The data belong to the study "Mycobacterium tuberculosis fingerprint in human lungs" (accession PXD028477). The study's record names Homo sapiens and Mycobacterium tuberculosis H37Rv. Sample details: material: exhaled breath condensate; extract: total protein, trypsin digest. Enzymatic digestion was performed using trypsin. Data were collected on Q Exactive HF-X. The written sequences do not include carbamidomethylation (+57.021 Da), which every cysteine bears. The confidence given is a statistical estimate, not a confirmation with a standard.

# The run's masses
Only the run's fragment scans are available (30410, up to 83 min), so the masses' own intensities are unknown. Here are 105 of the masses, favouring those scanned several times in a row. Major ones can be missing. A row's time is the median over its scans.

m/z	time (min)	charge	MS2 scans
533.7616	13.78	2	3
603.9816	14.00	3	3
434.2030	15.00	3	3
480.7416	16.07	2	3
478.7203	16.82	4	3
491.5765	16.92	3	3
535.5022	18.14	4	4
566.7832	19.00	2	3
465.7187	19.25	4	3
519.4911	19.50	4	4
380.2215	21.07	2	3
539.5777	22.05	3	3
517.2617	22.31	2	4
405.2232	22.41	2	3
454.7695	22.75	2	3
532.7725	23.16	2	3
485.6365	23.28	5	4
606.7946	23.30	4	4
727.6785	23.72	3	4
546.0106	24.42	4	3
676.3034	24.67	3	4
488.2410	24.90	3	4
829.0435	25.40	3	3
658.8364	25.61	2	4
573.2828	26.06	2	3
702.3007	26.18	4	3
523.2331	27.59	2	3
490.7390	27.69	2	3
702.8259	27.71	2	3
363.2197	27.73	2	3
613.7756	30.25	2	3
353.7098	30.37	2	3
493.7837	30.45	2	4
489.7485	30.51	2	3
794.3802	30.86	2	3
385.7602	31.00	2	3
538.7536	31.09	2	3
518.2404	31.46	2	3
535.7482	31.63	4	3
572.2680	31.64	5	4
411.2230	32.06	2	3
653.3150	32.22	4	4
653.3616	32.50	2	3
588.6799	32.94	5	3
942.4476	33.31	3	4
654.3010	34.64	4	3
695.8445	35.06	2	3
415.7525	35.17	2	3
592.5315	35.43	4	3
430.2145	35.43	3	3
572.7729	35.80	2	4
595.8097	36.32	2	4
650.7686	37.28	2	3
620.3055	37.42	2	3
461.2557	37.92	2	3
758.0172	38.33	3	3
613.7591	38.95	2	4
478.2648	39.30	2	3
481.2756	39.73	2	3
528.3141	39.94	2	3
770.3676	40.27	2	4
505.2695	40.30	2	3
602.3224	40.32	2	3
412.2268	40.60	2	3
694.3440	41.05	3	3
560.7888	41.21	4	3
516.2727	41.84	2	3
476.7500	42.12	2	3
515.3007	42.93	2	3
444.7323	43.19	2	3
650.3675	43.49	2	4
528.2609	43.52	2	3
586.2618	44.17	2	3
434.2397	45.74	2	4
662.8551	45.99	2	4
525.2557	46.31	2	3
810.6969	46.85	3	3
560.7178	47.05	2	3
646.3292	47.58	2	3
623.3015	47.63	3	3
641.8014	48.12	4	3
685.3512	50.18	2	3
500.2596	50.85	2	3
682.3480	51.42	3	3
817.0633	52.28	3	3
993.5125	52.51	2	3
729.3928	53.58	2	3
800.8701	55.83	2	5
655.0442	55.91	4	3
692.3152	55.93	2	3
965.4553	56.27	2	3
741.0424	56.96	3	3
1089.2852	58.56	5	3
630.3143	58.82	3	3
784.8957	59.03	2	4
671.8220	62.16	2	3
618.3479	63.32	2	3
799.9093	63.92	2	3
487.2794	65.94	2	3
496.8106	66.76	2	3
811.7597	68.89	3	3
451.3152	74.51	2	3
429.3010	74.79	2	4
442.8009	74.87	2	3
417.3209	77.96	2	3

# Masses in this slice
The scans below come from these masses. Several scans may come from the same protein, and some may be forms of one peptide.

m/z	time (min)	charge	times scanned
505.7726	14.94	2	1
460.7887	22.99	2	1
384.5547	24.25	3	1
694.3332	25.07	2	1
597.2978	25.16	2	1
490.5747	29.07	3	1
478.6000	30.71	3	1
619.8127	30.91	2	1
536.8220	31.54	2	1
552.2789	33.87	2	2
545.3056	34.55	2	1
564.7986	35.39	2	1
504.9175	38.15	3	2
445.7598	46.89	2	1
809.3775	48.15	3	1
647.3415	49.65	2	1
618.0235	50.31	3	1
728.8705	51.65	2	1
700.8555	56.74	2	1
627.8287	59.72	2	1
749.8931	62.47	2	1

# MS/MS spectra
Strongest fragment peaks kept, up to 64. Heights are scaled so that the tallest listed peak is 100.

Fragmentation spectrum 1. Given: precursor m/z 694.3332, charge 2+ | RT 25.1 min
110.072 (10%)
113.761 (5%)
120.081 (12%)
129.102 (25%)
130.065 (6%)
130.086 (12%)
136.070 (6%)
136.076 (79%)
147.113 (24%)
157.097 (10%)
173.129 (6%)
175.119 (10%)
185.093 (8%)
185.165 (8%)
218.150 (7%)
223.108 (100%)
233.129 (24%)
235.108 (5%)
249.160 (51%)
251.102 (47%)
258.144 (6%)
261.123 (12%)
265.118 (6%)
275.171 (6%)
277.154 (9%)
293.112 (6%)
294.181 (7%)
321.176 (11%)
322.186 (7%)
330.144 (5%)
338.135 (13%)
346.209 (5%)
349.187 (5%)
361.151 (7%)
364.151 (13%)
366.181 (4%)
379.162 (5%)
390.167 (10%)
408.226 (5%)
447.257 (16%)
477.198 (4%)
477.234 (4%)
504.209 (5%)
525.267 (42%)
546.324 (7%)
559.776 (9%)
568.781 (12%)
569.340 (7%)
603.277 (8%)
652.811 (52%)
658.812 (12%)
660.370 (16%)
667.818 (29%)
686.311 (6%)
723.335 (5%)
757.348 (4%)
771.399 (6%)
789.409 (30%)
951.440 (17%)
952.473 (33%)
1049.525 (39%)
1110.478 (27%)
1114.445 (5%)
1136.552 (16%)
Candidates:
  SYSPYENVTAQK at M+1 - 99%
From: Probable protease II PtrBb [second part] (Oligopeptidase B) (ptrBb, P71834)
Annotated peaks: 147.113 -> y1, 275.171 -> y2, 346.209 -> y3, 447.257 -> y4, 546.324 -> y5, 660.370 -> y6, 789.409 -> y7, 952.473 -> y8, 1049.525 -> y9, 525.267 -> y9^2+, 1136.552 -> y10, 568.781 -> y10^2+, 251.102 -> b2, 338.135 -> b3, 129.102 -> y1-18, 130.086 -> y1-17, 258.144 -> y2-17, 771.399 -> y7-18, 559.776 -> y10-18^2+, 223.108 -> a2, 157.097 -> int SP-28, 185.093 -> int SP, 233.129 -> int PY-28, 261.123 -> int PY, 265.118 -> int YE-28, 293.112 -> int YE, 390.167 -> int PYE, 477.198 -> int SPYE, 504.209 -> int PYEN, 603.277 -> int PYENV, 136.076 -> Y immonium

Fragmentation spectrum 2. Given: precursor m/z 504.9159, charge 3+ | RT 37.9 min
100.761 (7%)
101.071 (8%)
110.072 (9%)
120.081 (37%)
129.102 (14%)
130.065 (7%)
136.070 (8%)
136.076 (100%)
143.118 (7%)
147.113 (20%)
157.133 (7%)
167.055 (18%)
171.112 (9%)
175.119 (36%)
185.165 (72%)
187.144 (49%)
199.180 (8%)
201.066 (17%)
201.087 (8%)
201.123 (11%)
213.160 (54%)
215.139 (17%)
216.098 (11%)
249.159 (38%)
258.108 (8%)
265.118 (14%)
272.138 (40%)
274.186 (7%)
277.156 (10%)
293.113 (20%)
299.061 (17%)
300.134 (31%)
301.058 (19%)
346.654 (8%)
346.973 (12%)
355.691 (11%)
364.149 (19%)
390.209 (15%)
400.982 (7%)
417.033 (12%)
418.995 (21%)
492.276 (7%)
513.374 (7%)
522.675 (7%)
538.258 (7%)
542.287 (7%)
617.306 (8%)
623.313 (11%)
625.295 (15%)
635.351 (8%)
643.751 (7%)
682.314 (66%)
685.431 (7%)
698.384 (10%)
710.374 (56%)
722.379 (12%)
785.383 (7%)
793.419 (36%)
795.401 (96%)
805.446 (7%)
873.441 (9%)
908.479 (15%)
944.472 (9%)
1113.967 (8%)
Candidates:
  LYYEAYPAMVHR - 98%
From: a variant or close relative of Molybdopterin synthase catalytic subunit 1 (moaE1, P9WJR3)
Annotated peaks: 175.119 -> y1, 542.287 -> y4, 710.374 -> y6, 355.691 -> y6^2+, 873.441 -> y7, 944.472 -> y8, 277.156 -> b2, 249.159 -> a2, 364.149 -> int YEA, 110.072 -> H immonium, 136.076 -> Y immonium

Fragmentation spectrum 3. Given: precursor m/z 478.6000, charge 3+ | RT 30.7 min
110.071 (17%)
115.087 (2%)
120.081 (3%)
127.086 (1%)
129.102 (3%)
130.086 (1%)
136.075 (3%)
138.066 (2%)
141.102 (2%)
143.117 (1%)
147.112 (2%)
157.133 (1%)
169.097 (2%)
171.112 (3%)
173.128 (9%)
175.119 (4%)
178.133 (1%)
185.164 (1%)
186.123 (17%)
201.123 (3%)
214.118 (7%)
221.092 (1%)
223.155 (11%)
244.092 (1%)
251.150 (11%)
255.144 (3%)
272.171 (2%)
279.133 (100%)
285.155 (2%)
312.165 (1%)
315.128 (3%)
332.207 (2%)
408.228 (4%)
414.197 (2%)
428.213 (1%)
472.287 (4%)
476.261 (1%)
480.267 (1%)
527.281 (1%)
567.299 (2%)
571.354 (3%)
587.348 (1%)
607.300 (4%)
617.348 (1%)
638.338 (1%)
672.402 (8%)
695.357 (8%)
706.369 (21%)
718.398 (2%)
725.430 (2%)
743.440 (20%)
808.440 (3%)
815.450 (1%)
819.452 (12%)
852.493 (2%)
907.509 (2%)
Candidates:
  IGDAAVVIGASAPHR - 90%
From: Molybdopterin synthase catalytic subunit 1 (moaE1, P9WJR3)
Annotated peaks: 175.119 -> y1, 480.267 -> y4, 567.299 -> y5, 638.338 -> y6, 695.357 -> y7, 808.440 -> y8, 907.509 -> y9, 171.112 -> b2, 428.213 -> b5, 527.281 -> b6, 143.117 -> a2, 110.071 -> H immonium
Apparently also in the isolation window: HLVMFGPR, charge 2, m/z 478.76; its peaks: 251.150 -> b2, 272.171 -> y2, 476.261 -> y4, 607.300 -> y5, 706.369 -> y6, 819.452 -> y7

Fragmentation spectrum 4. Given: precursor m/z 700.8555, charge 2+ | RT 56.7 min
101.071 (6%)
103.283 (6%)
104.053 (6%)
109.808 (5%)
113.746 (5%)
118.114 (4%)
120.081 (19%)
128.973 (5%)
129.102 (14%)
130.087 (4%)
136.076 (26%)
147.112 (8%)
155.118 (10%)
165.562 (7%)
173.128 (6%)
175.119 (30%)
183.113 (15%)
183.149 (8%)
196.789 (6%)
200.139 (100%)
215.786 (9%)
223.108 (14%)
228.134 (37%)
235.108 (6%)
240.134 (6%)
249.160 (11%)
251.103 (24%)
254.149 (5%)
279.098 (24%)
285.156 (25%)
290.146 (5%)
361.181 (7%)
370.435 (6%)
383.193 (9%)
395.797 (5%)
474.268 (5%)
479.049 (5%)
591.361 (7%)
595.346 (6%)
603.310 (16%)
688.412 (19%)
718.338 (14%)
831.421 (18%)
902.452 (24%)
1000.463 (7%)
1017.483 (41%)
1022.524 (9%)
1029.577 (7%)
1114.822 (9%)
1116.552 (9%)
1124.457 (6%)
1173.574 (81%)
Candidates:
  NIGVDALDELADR - 99%
From: Possible protease IV SppA (Endopeptidase IV) (Signal peptide peptidase) (sppA, P95072)
Annotated peaks: 175.119 -> y1, 290.146 -> y2, 361.181 -> y3, 474.268 -> y4, 603.310 -> y5, 718.338 -> y6, 831.421 -> y7, 902.452 -> y8, 1017.483 -> y9, 1116.552 -> y10, 1173.574 -> y11, 228.134 -> b2, 285.156 -> b3, 1000.463 -> y9-17, 1022.524 -> b10-18, 200.139 -> a2

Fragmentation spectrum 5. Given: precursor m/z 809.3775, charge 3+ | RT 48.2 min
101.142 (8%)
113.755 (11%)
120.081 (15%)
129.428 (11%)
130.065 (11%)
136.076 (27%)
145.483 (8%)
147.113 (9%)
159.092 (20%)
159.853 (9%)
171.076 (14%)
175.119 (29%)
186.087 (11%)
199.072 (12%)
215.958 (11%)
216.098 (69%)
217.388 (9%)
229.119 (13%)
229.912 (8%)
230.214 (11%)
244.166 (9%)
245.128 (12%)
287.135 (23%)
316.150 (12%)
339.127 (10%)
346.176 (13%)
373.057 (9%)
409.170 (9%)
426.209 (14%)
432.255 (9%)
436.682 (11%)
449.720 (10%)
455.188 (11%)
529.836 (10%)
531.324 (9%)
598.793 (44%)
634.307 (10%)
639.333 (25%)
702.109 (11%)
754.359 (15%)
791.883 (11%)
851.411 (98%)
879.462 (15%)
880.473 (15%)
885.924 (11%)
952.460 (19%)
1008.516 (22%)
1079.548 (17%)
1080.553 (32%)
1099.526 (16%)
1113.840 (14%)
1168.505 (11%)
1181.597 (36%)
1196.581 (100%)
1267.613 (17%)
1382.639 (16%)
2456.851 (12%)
Candidates:
  TNANADAWSIDAPFTPDQQAHR - 99%
From: Possible protease IV SppA (Endopeptidase IV) (Signal peptide peptidase) (sppA, P95072)
Annotated peaks: 175.119 -> y1, 639.333 -> y5, 754.359 -> y6, 851.411 -> y7, 426.209 -> y7^2+, 952.460 -> y8, 1099.526 -> y9, 1196.581 -> y10, 598.793 -> y10^2+, 1267.613 -> y11, 634.307 -> y11^2+, 1382.639 -> y12, 791.883 -> y14^2+, 216.098 -> b2, 287.135 -> b3, 199.072 -> b2-17, 455.188 -> b5-17, 186.087 -> int NA, 229.119 -> int ID, 245.128 -> int PF, 316.150 -> int SID, 346.176 -> int PFT, 120.081 -> F immonium, 159.092 -> W immonium

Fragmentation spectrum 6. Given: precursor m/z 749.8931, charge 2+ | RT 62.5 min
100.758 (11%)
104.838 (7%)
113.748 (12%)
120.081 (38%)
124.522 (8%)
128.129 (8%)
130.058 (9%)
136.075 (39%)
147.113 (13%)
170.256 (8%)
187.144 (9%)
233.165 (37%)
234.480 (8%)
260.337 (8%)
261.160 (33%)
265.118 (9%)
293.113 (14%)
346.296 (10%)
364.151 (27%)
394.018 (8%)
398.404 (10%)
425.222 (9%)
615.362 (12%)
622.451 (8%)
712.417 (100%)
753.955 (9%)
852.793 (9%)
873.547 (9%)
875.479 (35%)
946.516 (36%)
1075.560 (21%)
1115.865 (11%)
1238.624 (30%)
Candidates:
  LFYEAYPPMVIR - 99%
From: Molybdopterin synthase catalytic subunit 1 (moaE1, P9WJR3)
Annotated peaks: 615.362 -> y5, 712.417 -> y6, 875.479 -> y7, 946.516 -> y8, 1075.560 -> y9, 1238.624 -> y10, 261.160 -> b2, 233.165 -> a2, 265.118 -> int YE-28, 293.113 -> int YE, 364.151 -> int YEA, 425.222 -> int PPMV, 120.081 -> F immonium, 136.075 -> Y immonium

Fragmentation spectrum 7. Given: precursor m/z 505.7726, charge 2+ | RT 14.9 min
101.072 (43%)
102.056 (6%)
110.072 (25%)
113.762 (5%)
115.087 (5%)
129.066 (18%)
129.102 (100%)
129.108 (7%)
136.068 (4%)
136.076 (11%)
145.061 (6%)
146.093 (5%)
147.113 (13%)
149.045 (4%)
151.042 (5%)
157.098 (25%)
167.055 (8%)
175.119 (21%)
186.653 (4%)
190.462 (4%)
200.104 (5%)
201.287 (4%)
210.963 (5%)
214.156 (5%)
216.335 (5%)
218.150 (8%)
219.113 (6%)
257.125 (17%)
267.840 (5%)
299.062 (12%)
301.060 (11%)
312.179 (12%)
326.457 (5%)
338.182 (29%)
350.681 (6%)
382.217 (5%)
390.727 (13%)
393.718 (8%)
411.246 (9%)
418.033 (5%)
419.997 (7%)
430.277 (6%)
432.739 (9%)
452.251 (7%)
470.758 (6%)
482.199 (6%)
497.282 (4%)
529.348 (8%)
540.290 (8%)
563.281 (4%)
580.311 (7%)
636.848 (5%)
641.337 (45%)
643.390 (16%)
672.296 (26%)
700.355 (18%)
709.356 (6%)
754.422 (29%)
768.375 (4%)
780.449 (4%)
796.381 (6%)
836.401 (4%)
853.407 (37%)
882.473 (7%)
Candidates:
  GAQITEVHR - 99%
From: Probable transcriptional regulatory protein (Probably LuxR/UhpA-family) (Rv0386, O53720)
Annotated peaks: 175.119 -> y1, 312.179 -> y2, 411.246 -> y3, 540.290 -> y4, 641.337 -> y5, 754.422 -> y6, 882.473 -> y7, 129.066 -> b2, 257.125 -> b3, 432.739 -> y7-18^2+, 101.072 -> a2, 102.056 -> E immonium, 110.072 -> H immonium
Apparently also in the isolation window: GVGSEQAYAK, charge 2, m/z 505.25; its peaks: 147.113 -> y1, 157.098 -> b2, 218.150 -> y2, 452.251 -> y4, 580.311 -> y5, 709.356 -> y6, 796.381 -> y7, 853.407 -> y8

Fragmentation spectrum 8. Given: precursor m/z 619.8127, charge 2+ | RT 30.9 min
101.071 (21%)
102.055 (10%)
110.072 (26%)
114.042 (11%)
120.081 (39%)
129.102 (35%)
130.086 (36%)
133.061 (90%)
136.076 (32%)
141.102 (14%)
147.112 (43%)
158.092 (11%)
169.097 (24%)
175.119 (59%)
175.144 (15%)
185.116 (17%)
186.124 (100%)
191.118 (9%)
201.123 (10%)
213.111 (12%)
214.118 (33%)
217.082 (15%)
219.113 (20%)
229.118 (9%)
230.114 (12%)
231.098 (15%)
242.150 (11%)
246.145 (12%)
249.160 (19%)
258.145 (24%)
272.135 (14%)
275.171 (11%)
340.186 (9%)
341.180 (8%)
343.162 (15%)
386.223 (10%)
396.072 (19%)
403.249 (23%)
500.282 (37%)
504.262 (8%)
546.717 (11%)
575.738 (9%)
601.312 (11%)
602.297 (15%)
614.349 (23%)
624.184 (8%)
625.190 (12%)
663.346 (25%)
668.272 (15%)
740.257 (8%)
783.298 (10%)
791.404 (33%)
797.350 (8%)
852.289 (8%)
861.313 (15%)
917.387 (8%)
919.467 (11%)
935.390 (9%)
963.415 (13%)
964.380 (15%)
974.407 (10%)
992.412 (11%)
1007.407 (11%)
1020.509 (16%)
Candidates:
  FATQQYPLDR - 99%
From: Putative diacyglycerol O-acyltransferase Rv3480c (Rv3480c, P9WKA7) (or a close relative)
Annotated peaks: 175.119 -> y1, 500.282 -> y4, 663.346 -> y5, 791.404 -> y6, 919.467 -> y7, 1020.509 -> y8, 219.113 -> b2, 158.092 -> y1-17, 272.135 -> y2-18, 191.118 -> a2, 101.071 -> Q immonium, 120.081 -> F immonium, 136.076 -> Y immonium

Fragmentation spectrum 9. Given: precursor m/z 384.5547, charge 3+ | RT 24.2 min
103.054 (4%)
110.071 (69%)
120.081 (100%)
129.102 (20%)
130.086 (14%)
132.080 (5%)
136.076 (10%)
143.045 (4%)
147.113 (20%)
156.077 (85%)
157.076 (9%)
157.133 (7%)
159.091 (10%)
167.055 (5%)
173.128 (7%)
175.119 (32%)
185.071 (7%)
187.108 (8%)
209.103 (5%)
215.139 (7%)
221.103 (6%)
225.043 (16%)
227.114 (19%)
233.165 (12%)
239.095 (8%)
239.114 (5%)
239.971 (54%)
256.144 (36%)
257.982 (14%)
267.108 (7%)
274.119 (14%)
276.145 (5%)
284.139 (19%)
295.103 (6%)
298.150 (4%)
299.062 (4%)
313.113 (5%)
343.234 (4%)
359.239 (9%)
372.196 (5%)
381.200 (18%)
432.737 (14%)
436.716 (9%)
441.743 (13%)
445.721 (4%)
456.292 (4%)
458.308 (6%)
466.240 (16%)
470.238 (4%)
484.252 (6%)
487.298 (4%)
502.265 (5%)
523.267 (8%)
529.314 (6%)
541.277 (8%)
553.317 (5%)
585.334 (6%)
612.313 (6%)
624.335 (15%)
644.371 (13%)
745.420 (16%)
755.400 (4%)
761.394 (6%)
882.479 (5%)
Candidates:
  IGVHTGEVALR - 99%
From: Probable transcriptional regulatory protein (Probably LuxR/UhpA-family) (Rv0386, O53720)
Annotated peaks: 175.119 -> y1, 359.239 -> y3, 458.308 -> y4, 644.371 -> y6, 745.420 -> y7, 882.479 -> y8, 441.743 -> y8^2+, 432.737 -> b9^2+, 110.071 -> H immonium

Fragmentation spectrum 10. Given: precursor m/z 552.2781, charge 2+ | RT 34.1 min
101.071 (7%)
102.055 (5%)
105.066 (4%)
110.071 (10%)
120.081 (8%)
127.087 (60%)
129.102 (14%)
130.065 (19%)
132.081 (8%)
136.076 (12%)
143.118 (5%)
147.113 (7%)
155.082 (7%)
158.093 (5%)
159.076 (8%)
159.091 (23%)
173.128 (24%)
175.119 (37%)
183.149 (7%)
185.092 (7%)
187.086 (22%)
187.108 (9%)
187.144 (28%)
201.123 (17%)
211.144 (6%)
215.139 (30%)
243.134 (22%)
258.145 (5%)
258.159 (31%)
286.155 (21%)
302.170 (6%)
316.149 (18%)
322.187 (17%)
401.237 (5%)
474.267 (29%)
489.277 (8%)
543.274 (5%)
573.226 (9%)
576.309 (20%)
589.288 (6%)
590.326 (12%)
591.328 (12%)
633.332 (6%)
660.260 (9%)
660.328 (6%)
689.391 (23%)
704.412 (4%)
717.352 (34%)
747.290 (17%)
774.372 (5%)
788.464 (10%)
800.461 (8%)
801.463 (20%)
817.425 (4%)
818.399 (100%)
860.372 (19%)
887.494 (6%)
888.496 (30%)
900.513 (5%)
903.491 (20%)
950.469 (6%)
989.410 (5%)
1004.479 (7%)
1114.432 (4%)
Candidates:
  VWTGADALDR - 99%
From: Possible protease IV SppA (Endopeptidase IV) (Signal peptide peptidase) (sppA, P95072)
Annotated peaks: 175.119 -> y1, 474.267 -> y4, 589.288 -> y5, 660.328 -> y6, 717.352 -> y7, 818.399 -> y8, 1004.479 -> y9, 286.155 -> b2, 158.093 -> y1-17, 258.159 -> a2, 543.274 -> p-18^2+, 159.091 -> W immonium
Apparently also in the isolation window: TLSPITSVAGR, charge 2, m/z 551.32; its peaks: 215.139 -> b2, 302.170 -> b3, 489.277 -> y5, 590.326 -> y6, 800.461 -> y8, 887.494 -> y9

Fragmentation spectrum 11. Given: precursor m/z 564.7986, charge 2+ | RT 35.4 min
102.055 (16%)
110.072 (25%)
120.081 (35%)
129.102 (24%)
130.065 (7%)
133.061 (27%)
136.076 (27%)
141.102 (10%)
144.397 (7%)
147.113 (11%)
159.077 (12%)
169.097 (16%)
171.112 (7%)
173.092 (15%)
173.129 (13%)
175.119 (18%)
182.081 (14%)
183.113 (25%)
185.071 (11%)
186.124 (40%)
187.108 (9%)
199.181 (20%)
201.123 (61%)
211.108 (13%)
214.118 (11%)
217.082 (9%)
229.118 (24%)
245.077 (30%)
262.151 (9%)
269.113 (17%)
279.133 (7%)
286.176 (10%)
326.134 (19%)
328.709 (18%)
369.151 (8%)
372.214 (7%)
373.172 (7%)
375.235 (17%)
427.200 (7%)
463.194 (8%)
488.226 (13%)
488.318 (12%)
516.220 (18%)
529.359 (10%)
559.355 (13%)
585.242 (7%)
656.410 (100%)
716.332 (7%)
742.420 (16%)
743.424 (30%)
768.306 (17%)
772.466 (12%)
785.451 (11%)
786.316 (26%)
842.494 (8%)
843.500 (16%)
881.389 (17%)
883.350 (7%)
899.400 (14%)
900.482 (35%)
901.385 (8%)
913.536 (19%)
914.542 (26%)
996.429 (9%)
Candidates:
  EVDEPALLSR - 99%
From: Probable transcriptional regulatory protein (Probably LuxR/UhpA-family) (Rv0386, O53720)
Annotated peaks: 175.119 -> y1, 262.151 -> y2, 375.235 -> y3, 488.318 -> y4, 559.355 -> y5, 656.410 -> y6, 328.709 -> y6^2+, 785.451 -> y7, 900.482 -> y8, 229.118 -> b2, 211.108 -> b2-18, 326.134 -> b3-18, 102.055 -> a1, 201.123 -> a2

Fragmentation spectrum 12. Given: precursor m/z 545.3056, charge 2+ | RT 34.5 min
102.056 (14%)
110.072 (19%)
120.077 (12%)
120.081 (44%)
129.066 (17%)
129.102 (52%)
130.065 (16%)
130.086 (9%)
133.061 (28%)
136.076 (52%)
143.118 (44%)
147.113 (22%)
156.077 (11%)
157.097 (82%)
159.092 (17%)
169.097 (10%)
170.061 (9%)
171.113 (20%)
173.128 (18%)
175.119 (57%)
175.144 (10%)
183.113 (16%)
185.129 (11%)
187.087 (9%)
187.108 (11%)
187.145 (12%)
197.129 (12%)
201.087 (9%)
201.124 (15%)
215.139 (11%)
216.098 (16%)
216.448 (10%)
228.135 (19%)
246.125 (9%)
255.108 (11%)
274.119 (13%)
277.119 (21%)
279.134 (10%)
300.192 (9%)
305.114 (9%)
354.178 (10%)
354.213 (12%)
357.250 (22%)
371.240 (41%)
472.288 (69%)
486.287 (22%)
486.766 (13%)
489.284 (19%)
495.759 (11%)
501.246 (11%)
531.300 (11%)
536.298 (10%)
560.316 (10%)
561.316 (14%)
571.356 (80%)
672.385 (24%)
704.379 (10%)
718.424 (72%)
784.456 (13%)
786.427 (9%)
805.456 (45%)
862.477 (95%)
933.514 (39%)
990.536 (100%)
Candidates:
  VGAGSFVTPVR - 99%
From: Probable protease II PtrBb [second part] (Oligopeptidase B) (ptrBb, P71834)
Annotated peaks: 175.119 -> y1, 371.240 -> y3, 472.288 -> y4, 571.356 -> y5, 718.424 -> y6, 805.456 -> y7, 862.477 -> y8, 933.514 -> y9, 990.536 -> y10, 157.097 -> b2, 228.135 -> b3, 354.213 -> y3-17, 486.766 -> y10-18^2+, 354.178 -> b5-18, 501.246 -> b6-18, 129.102 -> a2, 536.298 -> p-18^2+, 129.066 -> int GA, 173.128 -> int VT-28, 183.113 -> int VT-18, 197.129 -> int PV, 201.124 -> int VT, 216.098 -> int AGS, 120.081 -> F immonium

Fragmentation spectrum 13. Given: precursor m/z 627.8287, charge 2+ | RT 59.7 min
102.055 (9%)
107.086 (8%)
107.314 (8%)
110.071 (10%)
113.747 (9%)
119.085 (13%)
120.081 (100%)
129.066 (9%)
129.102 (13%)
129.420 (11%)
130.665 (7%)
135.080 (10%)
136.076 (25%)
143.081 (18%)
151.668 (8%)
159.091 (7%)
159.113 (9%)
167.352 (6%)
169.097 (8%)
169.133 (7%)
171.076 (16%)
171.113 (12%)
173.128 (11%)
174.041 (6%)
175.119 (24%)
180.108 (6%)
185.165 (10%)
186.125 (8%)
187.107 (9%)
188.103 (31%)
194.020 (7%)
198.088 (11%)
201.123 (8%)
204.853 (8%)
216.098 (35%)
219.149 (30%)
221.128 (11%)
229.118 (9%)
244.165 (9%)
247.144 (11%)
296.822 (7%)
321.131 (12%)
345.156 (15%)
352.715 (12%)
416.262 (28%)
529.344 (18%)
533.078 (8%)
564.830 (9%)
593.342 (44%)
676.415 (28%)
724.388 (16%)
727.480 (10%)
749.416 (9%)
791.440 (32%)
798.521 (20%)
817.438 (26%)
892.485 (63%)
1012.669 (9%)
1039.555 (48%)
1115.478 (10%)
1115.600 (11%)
Candidates:
  NTFTDFIAVAR - 99%
From: Probable protease II PtrBb [second part] (Oligopeptidase B) (ptrBb, P71834)
Annotated peaks: 175.119 -> y1, 416.262 -> y4, 529.344 -> y5, 676.415 -> y6, 791.440 -> y7, 892.485 -> y8, 1039.555 -> y9, 216.098 -> b2, 198.088 -> b2-18, 345.156 -> b3-18, 188.103 -> a2, 171.113 -> int AV, 120.081 -> F immonium

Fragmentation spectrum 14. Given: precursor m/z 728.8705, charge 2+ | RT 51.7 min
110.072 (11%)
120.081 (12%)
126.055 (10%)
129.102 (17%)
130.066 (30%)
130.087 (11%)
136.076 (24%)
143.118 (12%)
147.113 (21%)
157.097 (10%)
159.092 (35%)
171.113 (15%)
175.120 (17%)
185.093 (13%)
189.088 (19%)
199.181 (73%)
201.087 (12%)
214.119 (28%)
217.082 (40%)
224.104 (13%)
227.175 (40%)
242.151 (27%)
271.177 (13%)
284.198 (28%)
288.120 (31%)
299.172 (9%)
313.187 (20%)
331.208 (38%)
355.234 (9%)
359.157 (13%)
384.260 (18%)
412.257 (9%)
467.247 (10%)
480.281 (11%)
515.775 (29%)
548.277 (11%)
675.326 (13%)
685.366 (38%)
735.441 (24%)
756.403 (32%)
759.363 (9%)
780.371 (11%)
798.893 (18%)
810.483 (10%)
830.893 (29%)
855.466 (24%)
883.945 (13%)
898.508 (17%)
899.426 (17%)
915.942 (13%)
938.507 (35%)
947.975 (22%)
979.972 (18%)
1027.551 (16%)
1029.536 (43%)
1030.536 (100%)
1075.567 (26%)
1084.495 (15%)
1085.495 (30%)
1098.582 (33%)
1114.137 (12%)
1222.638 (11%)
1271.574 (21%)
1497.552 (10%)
Candidates:
  SEAAAEYAALGYLK - 99%
From: endopeptidase La (Rv3194c, O53340)
Annotated peaks: 147.113 -> y1, 480.281 -> y4, 735.441 -> y7, 898.508 -> y8, 1027.551 -> y9, 1098.582 -> y10, 217.082 -> b2, 288.120 -> b3, 359.157 -> b4, 129.102 -> y1-18, 130.087 -> y1-17, 1222.638 -> y12-18, 189.088 -> a2, 214.119 -> int AAA, 242.151 -> int ALG, 313.187 -> int AALG, 136.076 -> Y immonium
Apparently also in the isolation window: LLGAGITSDAFHM[+15.9949]VAPAADGVR, charge 3, m/z 729.04; its peaks: 175.120 -> y1, 227.175 -> b2, 284.198 -> b3, 331.208 -> y3, 355.234 -> b4, 412.257 -> b5, 685.366 -> y7, 756.403 -> y8, 855.466 -> y9

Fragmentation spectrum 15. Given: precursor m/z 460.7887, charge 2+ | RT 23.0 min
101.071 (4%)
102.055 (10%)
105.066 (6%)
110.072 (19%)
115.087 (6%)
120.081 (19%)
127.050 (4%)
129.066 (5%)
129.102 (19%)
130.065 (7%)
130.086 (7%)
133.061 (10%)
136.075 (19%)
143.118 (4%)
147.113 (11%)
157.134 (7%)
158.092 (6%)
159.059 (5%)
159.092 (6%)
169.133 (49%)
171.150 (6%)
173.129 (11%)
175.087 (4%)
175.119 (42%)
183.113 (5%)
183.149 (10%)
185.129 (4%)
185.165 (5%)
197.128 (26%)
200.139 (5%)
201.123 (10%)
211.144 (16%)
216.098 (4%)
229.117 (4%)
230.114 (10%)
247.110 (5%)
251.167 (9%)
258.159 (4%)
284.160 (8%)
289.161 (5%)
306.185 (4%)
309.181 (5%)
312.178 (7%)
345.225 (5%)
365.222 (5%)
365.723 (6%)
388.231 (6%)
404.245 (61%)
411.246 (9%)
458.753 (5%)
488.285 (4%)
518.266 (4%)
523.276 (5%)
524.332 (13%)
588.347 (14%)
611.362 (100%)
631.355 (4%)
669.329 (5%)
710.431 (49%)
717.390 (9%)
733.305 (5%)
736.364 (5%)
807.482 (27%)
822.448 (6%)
Candidates:
  IPVSIVHR - 99%
From: Probable protease II PtrBb [second part] (Oligopeptidase B) (ptrBb, P71834)
Annotated peaks: 175.119 -> y1, 312.178 -> y2, 411.246 -> y3, 524.332 -> y4, 611.362 -> y5, 306.185 -> y5^2+, 710.431 -> y6, 807.482 -> y7, 404.245 -> y7^2+, 211.144 -> b2, 158.092 -> y1-17, 183.149 -> a2, 169.133 -> int PV-28, 173.129 -> int SI-28, 183.113 -> int SI-18, 197.128 -> int PV, 201.123 -> int SI, 284.160 -> int PVS, 110.072 -> H immonium

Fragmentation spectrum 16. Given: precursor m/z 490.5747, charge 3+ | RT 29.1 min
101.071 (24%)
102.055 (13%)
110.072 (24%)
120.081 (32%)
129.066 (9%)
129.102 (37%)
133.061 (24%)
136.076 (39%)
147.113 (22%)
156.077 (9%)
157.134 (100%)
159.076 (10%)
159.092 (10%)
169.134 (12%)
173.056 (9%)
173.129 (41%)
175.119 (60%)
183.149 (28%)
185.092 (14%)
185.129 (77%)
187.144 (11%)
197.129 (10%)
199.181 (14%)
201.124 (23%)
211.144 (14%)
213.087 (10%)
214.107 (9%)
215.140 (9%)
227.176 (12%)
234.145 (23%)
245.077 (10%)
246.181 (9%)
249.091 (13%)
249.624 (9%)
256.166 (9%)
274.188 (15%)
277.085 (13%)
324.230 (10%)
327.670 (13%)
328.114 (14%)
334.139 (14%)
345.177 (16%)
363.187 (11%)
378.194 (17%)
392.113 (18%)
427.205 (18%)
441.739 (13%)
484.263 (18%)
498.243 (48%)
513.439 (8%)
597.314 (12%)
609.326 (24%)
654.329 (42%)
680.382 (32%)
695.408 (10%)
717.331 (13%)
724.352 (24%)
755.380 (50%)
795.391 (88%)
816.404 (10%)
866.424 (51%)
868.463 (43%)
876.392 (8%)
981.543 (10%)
Candidates:
  M[+15.9949]EDPILTGVAHDR - 99%
From: Aspartokinase (ask, P9WPX3)
Annotated peaks: 175.119 -> y1, 427.205 -> y3, 214.107 -> y3^2+, 498.243 -> y4, 249.624 -> y4^2+, 597.314 -> y5, 654.329 -> y6, 327.670 -> y6^2+, 755.380 -> y7, 378.194 -> y7^2+, 868.463 -> y8, 981.543 -> y9, 277.085 -> b2, 392.113 -> b3, 213.087 -> b2-64, 328.114 -> b3-64, 249.091 -> a2, 324.230 -> int PIL, 102.055 -> E immonium, 110.072 -> H immonium

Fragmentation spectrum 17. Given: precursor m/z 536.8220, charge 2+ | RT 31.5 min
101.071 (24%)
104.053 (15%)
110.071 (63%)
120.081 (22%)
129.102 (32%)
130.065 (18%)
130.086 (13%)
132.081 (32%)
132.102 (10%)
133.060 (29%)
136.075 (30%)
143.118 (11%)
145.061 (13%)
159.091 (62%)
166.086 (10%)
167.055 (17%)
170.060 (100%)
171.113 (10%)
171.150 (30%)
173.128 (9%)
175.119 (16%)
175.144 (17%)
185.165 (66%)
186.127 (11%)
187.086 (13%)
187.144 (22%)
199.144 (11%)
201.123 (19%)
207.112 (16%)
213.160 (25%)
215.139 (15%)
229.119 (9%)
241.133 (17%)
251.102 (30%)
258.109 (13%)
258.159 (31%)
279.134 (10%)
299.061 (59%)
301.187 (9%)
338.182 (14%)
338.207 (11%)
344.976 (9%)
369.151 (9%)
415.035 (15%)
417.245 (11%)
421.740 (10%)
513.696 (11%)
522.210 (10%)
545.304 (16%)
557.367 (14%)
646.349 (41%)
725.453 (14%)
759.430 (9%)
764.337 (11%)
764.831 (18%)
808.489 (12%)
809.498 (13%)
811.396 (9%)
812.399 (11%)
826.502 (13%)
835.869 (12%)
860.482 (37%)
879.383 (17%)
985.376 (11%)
Candidates:
  LVTLTGAGGVGK - 90%
From: Probable transcriptional regulatory protein (Probably LuxR/UhpA-family) (Rv0386, O53720)
Annotated peaks: 417.245 -> y5, 545.304 -> y7, 646.349 -> y8, 759.430 -> y9, 860.482 -> y10, 213.160 -> b2, 129.102 -> y1-18, 130.086 -> y1-17, 421.740 -> y10-18^2+, 185.165 -> a2

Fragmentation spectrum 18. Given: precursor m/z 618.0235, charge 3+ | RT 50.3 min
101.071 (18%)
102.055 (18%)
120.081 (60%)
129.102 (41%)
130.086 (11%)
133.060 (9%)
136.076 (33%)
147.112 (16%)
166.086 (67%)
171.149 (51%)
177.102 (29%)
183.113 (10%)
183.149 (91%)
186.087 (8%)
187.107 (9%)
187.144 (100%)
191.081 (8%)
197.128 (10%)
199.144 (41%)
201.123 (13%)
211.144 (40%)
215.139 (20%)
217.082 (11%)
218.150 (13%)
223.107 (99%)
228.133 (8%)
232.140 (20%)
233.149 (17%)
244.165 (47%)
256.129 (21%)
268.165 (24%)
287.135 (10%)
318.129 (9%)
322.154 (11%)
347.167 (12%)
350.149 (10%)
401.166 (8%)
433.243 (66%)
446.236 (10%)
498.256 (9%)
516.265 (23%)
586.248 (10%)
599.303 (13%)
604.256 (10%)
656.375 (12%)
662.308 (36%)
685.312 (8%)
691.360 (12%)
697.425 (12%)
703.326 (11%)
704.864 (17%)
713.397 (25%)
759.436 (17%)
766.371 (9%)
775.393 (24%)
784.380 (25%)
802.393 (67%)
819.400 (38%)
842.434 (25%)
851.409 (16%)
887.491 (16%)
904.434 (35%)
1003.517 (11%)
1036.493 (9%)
Candidates:
  SKPTIAVVTLEGPIVN[+0.9840]GR - 80%
From: Possible protease IV SppA (Endopeptidase IV) (Signal peptide peptidase) (sppA, P95072), if the peptide is right
Annotated peaks: 232.140 -> y2, 347.167 -> y3, 446.236 -> y4, 656.375 -> y6, 713.397 -> y7, 842.434 -> y8, 697.425 -> b7, 102.055 -> E immonium

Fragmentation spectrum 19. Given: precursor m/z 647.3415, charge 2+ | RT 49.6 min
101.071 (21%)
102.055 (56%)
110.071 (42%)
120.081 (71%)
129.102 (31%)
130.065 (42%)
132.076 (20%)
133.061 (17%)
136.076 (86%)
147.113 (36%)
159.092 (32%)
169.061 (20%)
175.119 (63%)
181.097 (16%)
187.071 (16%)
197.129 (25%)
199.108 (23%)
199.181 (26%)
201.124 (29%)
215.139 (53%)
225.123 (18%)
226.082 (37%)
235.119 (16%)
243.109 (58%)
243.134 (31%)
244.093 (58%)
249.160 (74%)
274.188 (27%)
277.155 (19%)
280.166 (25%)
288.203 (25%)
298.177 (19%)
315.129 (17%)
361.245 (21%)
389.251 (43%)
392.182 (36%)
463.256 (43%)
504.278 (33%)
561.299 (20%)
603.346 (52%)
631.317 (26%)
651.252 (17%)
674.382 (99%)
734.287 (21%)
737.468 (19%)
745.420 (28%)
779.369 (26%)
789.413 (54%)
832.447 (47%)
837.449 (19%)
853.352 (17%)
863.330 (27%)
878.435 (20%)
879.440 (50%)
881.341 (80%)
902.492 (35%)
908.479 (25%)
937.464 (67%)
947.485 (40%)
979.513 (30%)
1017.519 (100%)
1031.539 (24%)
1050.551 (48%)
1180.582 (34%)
Candidates:
  IYDIDLVTGER - 90%
From: Probable protease II PtrBb [second part] (Oligopeptidase B) (ptrBb, P71834)
Annotated peaks: 175.119 -> y1, 561.299 -> y5, 674.382 -> y6, 789.413 -> y7, 902.492 -> y8, 1017.519 -> y9, 1180.582 -> y10, 277.155 -> b2, 392.182 -> b3, 832.447 -> b7, 249.160 -> a2, 102.055 -> E immonium, 136.076 -> Y immonium

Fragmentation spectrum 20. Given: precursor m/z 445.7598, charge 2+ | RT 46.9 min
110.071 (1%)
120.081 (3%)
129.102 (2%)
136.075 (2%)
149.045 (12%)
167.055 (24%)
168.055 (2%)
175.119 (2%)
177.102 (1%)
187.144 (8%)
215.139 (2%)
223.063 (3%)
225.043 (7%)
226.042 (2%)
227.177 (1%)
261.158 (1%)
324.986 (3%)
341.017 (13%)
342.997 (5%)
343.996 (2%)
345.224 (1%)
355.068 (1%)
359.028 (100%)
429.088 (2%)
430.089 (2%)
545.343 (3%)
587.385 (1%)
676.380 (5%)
Candidates:
  TLMSIIGR - 90%
From: Molybdopterin synthase catalytic subunit 1 (moaE1, P9WJR3)
Annotated peaks: 175.119 -> y1, 345.224 -> y3, 545.343 -> y5, 676.380 -> y6, 215.139 -> b2, 187.144 -> a2

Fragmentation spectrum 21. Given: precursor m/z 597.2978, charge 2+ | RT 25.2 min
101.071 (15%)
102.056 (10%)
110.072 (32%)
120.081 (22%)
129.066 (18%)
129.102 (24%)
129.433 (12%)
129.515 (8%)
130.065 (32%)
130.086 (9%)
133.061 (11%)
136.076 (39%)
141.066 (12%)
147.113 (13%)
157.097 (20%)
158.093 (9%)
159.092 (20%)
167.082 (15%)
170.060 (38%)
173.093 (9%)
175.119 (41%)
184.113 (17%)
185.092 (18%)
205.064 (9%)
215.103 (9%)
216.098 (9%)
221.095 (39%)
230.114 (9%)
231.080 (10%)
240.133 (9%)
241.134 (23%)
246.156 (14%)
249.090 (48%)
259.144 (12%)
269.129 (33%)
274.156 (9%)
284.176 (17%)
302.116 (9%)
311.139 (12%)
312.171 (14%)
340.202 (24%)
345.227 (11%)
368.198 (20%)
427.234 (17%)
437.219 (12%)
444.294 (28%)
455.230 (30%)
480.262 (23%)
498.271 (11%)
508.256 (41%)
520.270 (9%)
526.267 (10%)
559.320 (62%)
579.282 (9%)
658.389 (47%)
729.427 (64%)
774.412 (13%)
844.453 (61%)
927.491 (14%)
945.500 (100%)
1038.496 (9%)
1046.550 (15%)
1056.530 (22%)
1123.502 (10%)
Candidates:
  M[+15.9949]TTDAVDVVAR - 99%
From: Possible protease IV SppA (Endopeptidase IV) (Signal peptide peptidase) (sppA, P95072)
Annotated peaks: 175.119 -> y1, 246.156 -> y2, 345.227 -> y3, 444.294 -> y4, 559.320 -> y5, 658.389 -> y6, 729.427 -> y7, 844.453 -> y8, 945.500 -> y9, 1046.550 -> y10, 249.090 -> b2, 158.093 -> y1-17, 927.491 -> y9-18, 185.092 -> b2-64, 231.080 -> b2-18, 221.095 -> a2, 215.103 -> int VD

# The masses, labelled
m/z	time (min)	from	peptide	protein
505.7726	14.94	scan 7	GAQITEVHR	Probable transcriptional regulatory protein (Probably LuxR/UhpA-family) (O53720)
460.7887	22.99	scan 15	IPVSIVHR	ptrBb
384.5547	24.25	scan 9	IGVHTGEVALR	Probable transcriptional regulatory protein (Probably LuxR/UhpA-family) (O53720)
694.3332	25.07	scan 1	SYSPYENVTAQK at M+1	ptrBb
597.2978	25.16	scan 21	M[+15.9949]TTDAVDVVAR	sppA
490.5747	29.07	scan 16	M[+15.9949]EDPILTGVAHDR	ask
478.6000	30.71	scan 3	IGDAAVVIGASAPHR	moaE1
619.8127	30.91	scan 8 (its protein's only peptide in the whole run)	FATQQYPLDR	Rv3480c (or a close relative) (rests on one peptide)
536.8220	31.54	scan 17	LVTLTGAGGVGK	Probable transcriptional regulatory protein (Probably LuxR/UhpA-family) (O53720)
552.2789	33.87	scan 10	VWTGADALDR	sppA
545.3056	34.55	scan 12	VGAGSFVTPVR	ptrBb
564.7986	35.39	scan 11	EVDEPALLSR	Probable transcriptional regulatory protein (Probably LuxR/UhpA-family) (O53720)
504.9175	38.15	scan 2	LYYEAYPAMVHR	a variant or close relative of moaE1
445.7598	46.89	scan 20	TLMSIIGR	moaE1
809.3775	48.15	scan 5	TNANADAWSIDAPFTPDQQAHR	sppA
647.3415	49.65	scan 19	IYDIDLVTGER	ptrBb
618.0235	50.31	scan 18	SKPTIAVVTLEGPIVN[+0.9840]GR (uncertain)	sppA, if the peptide is right
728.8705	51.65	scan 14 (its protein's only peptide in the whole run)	SEAAAEYAALGYLK	endopeptidase La (O53340) (rests on one peptide)
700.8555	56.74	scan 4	NIGVDALDELADR	sppA
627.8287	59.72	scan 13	NTFTDFIAVAR	ptrBb
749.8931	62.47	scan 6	LFYEAYPPMVIR	moaE1

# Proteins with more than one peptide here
- Scans 1, 12, 13, 15 and 19: 5 peptides of Probable protease II PtrBb [second part] (Oligopeptidase B) (ptrBb, P71834). These scans cover residues 234-255, 287-294, 359-369 and 451-462 of its 552 residues.
- Scans 2, 3, 6 and 20: 4 peptides of Molybdopterin synthase catalytic subunit 1 (moaE1, P9WJR3) or of its close relatives.
- Scans 4, 5, 10 and 21: 4 peptides of Possible protease IV SppA (Endopeptidase IV) (Signal peptide peptidase) (sppA, P95072). These scans cover residues 237-249, 468-489, 510-520 and 523-532 of its 623 residues. Scan 18 may belong here too.
- Scans 7, 9, 11 and 17: 4 peptides of Probable transcriptional regulatory protein (Probably LuxR/UhpA-family) (Rv0386, O53720). These scans cover residues 92-102, 201-209, 216-227 and 649-658 of its 1085 residues.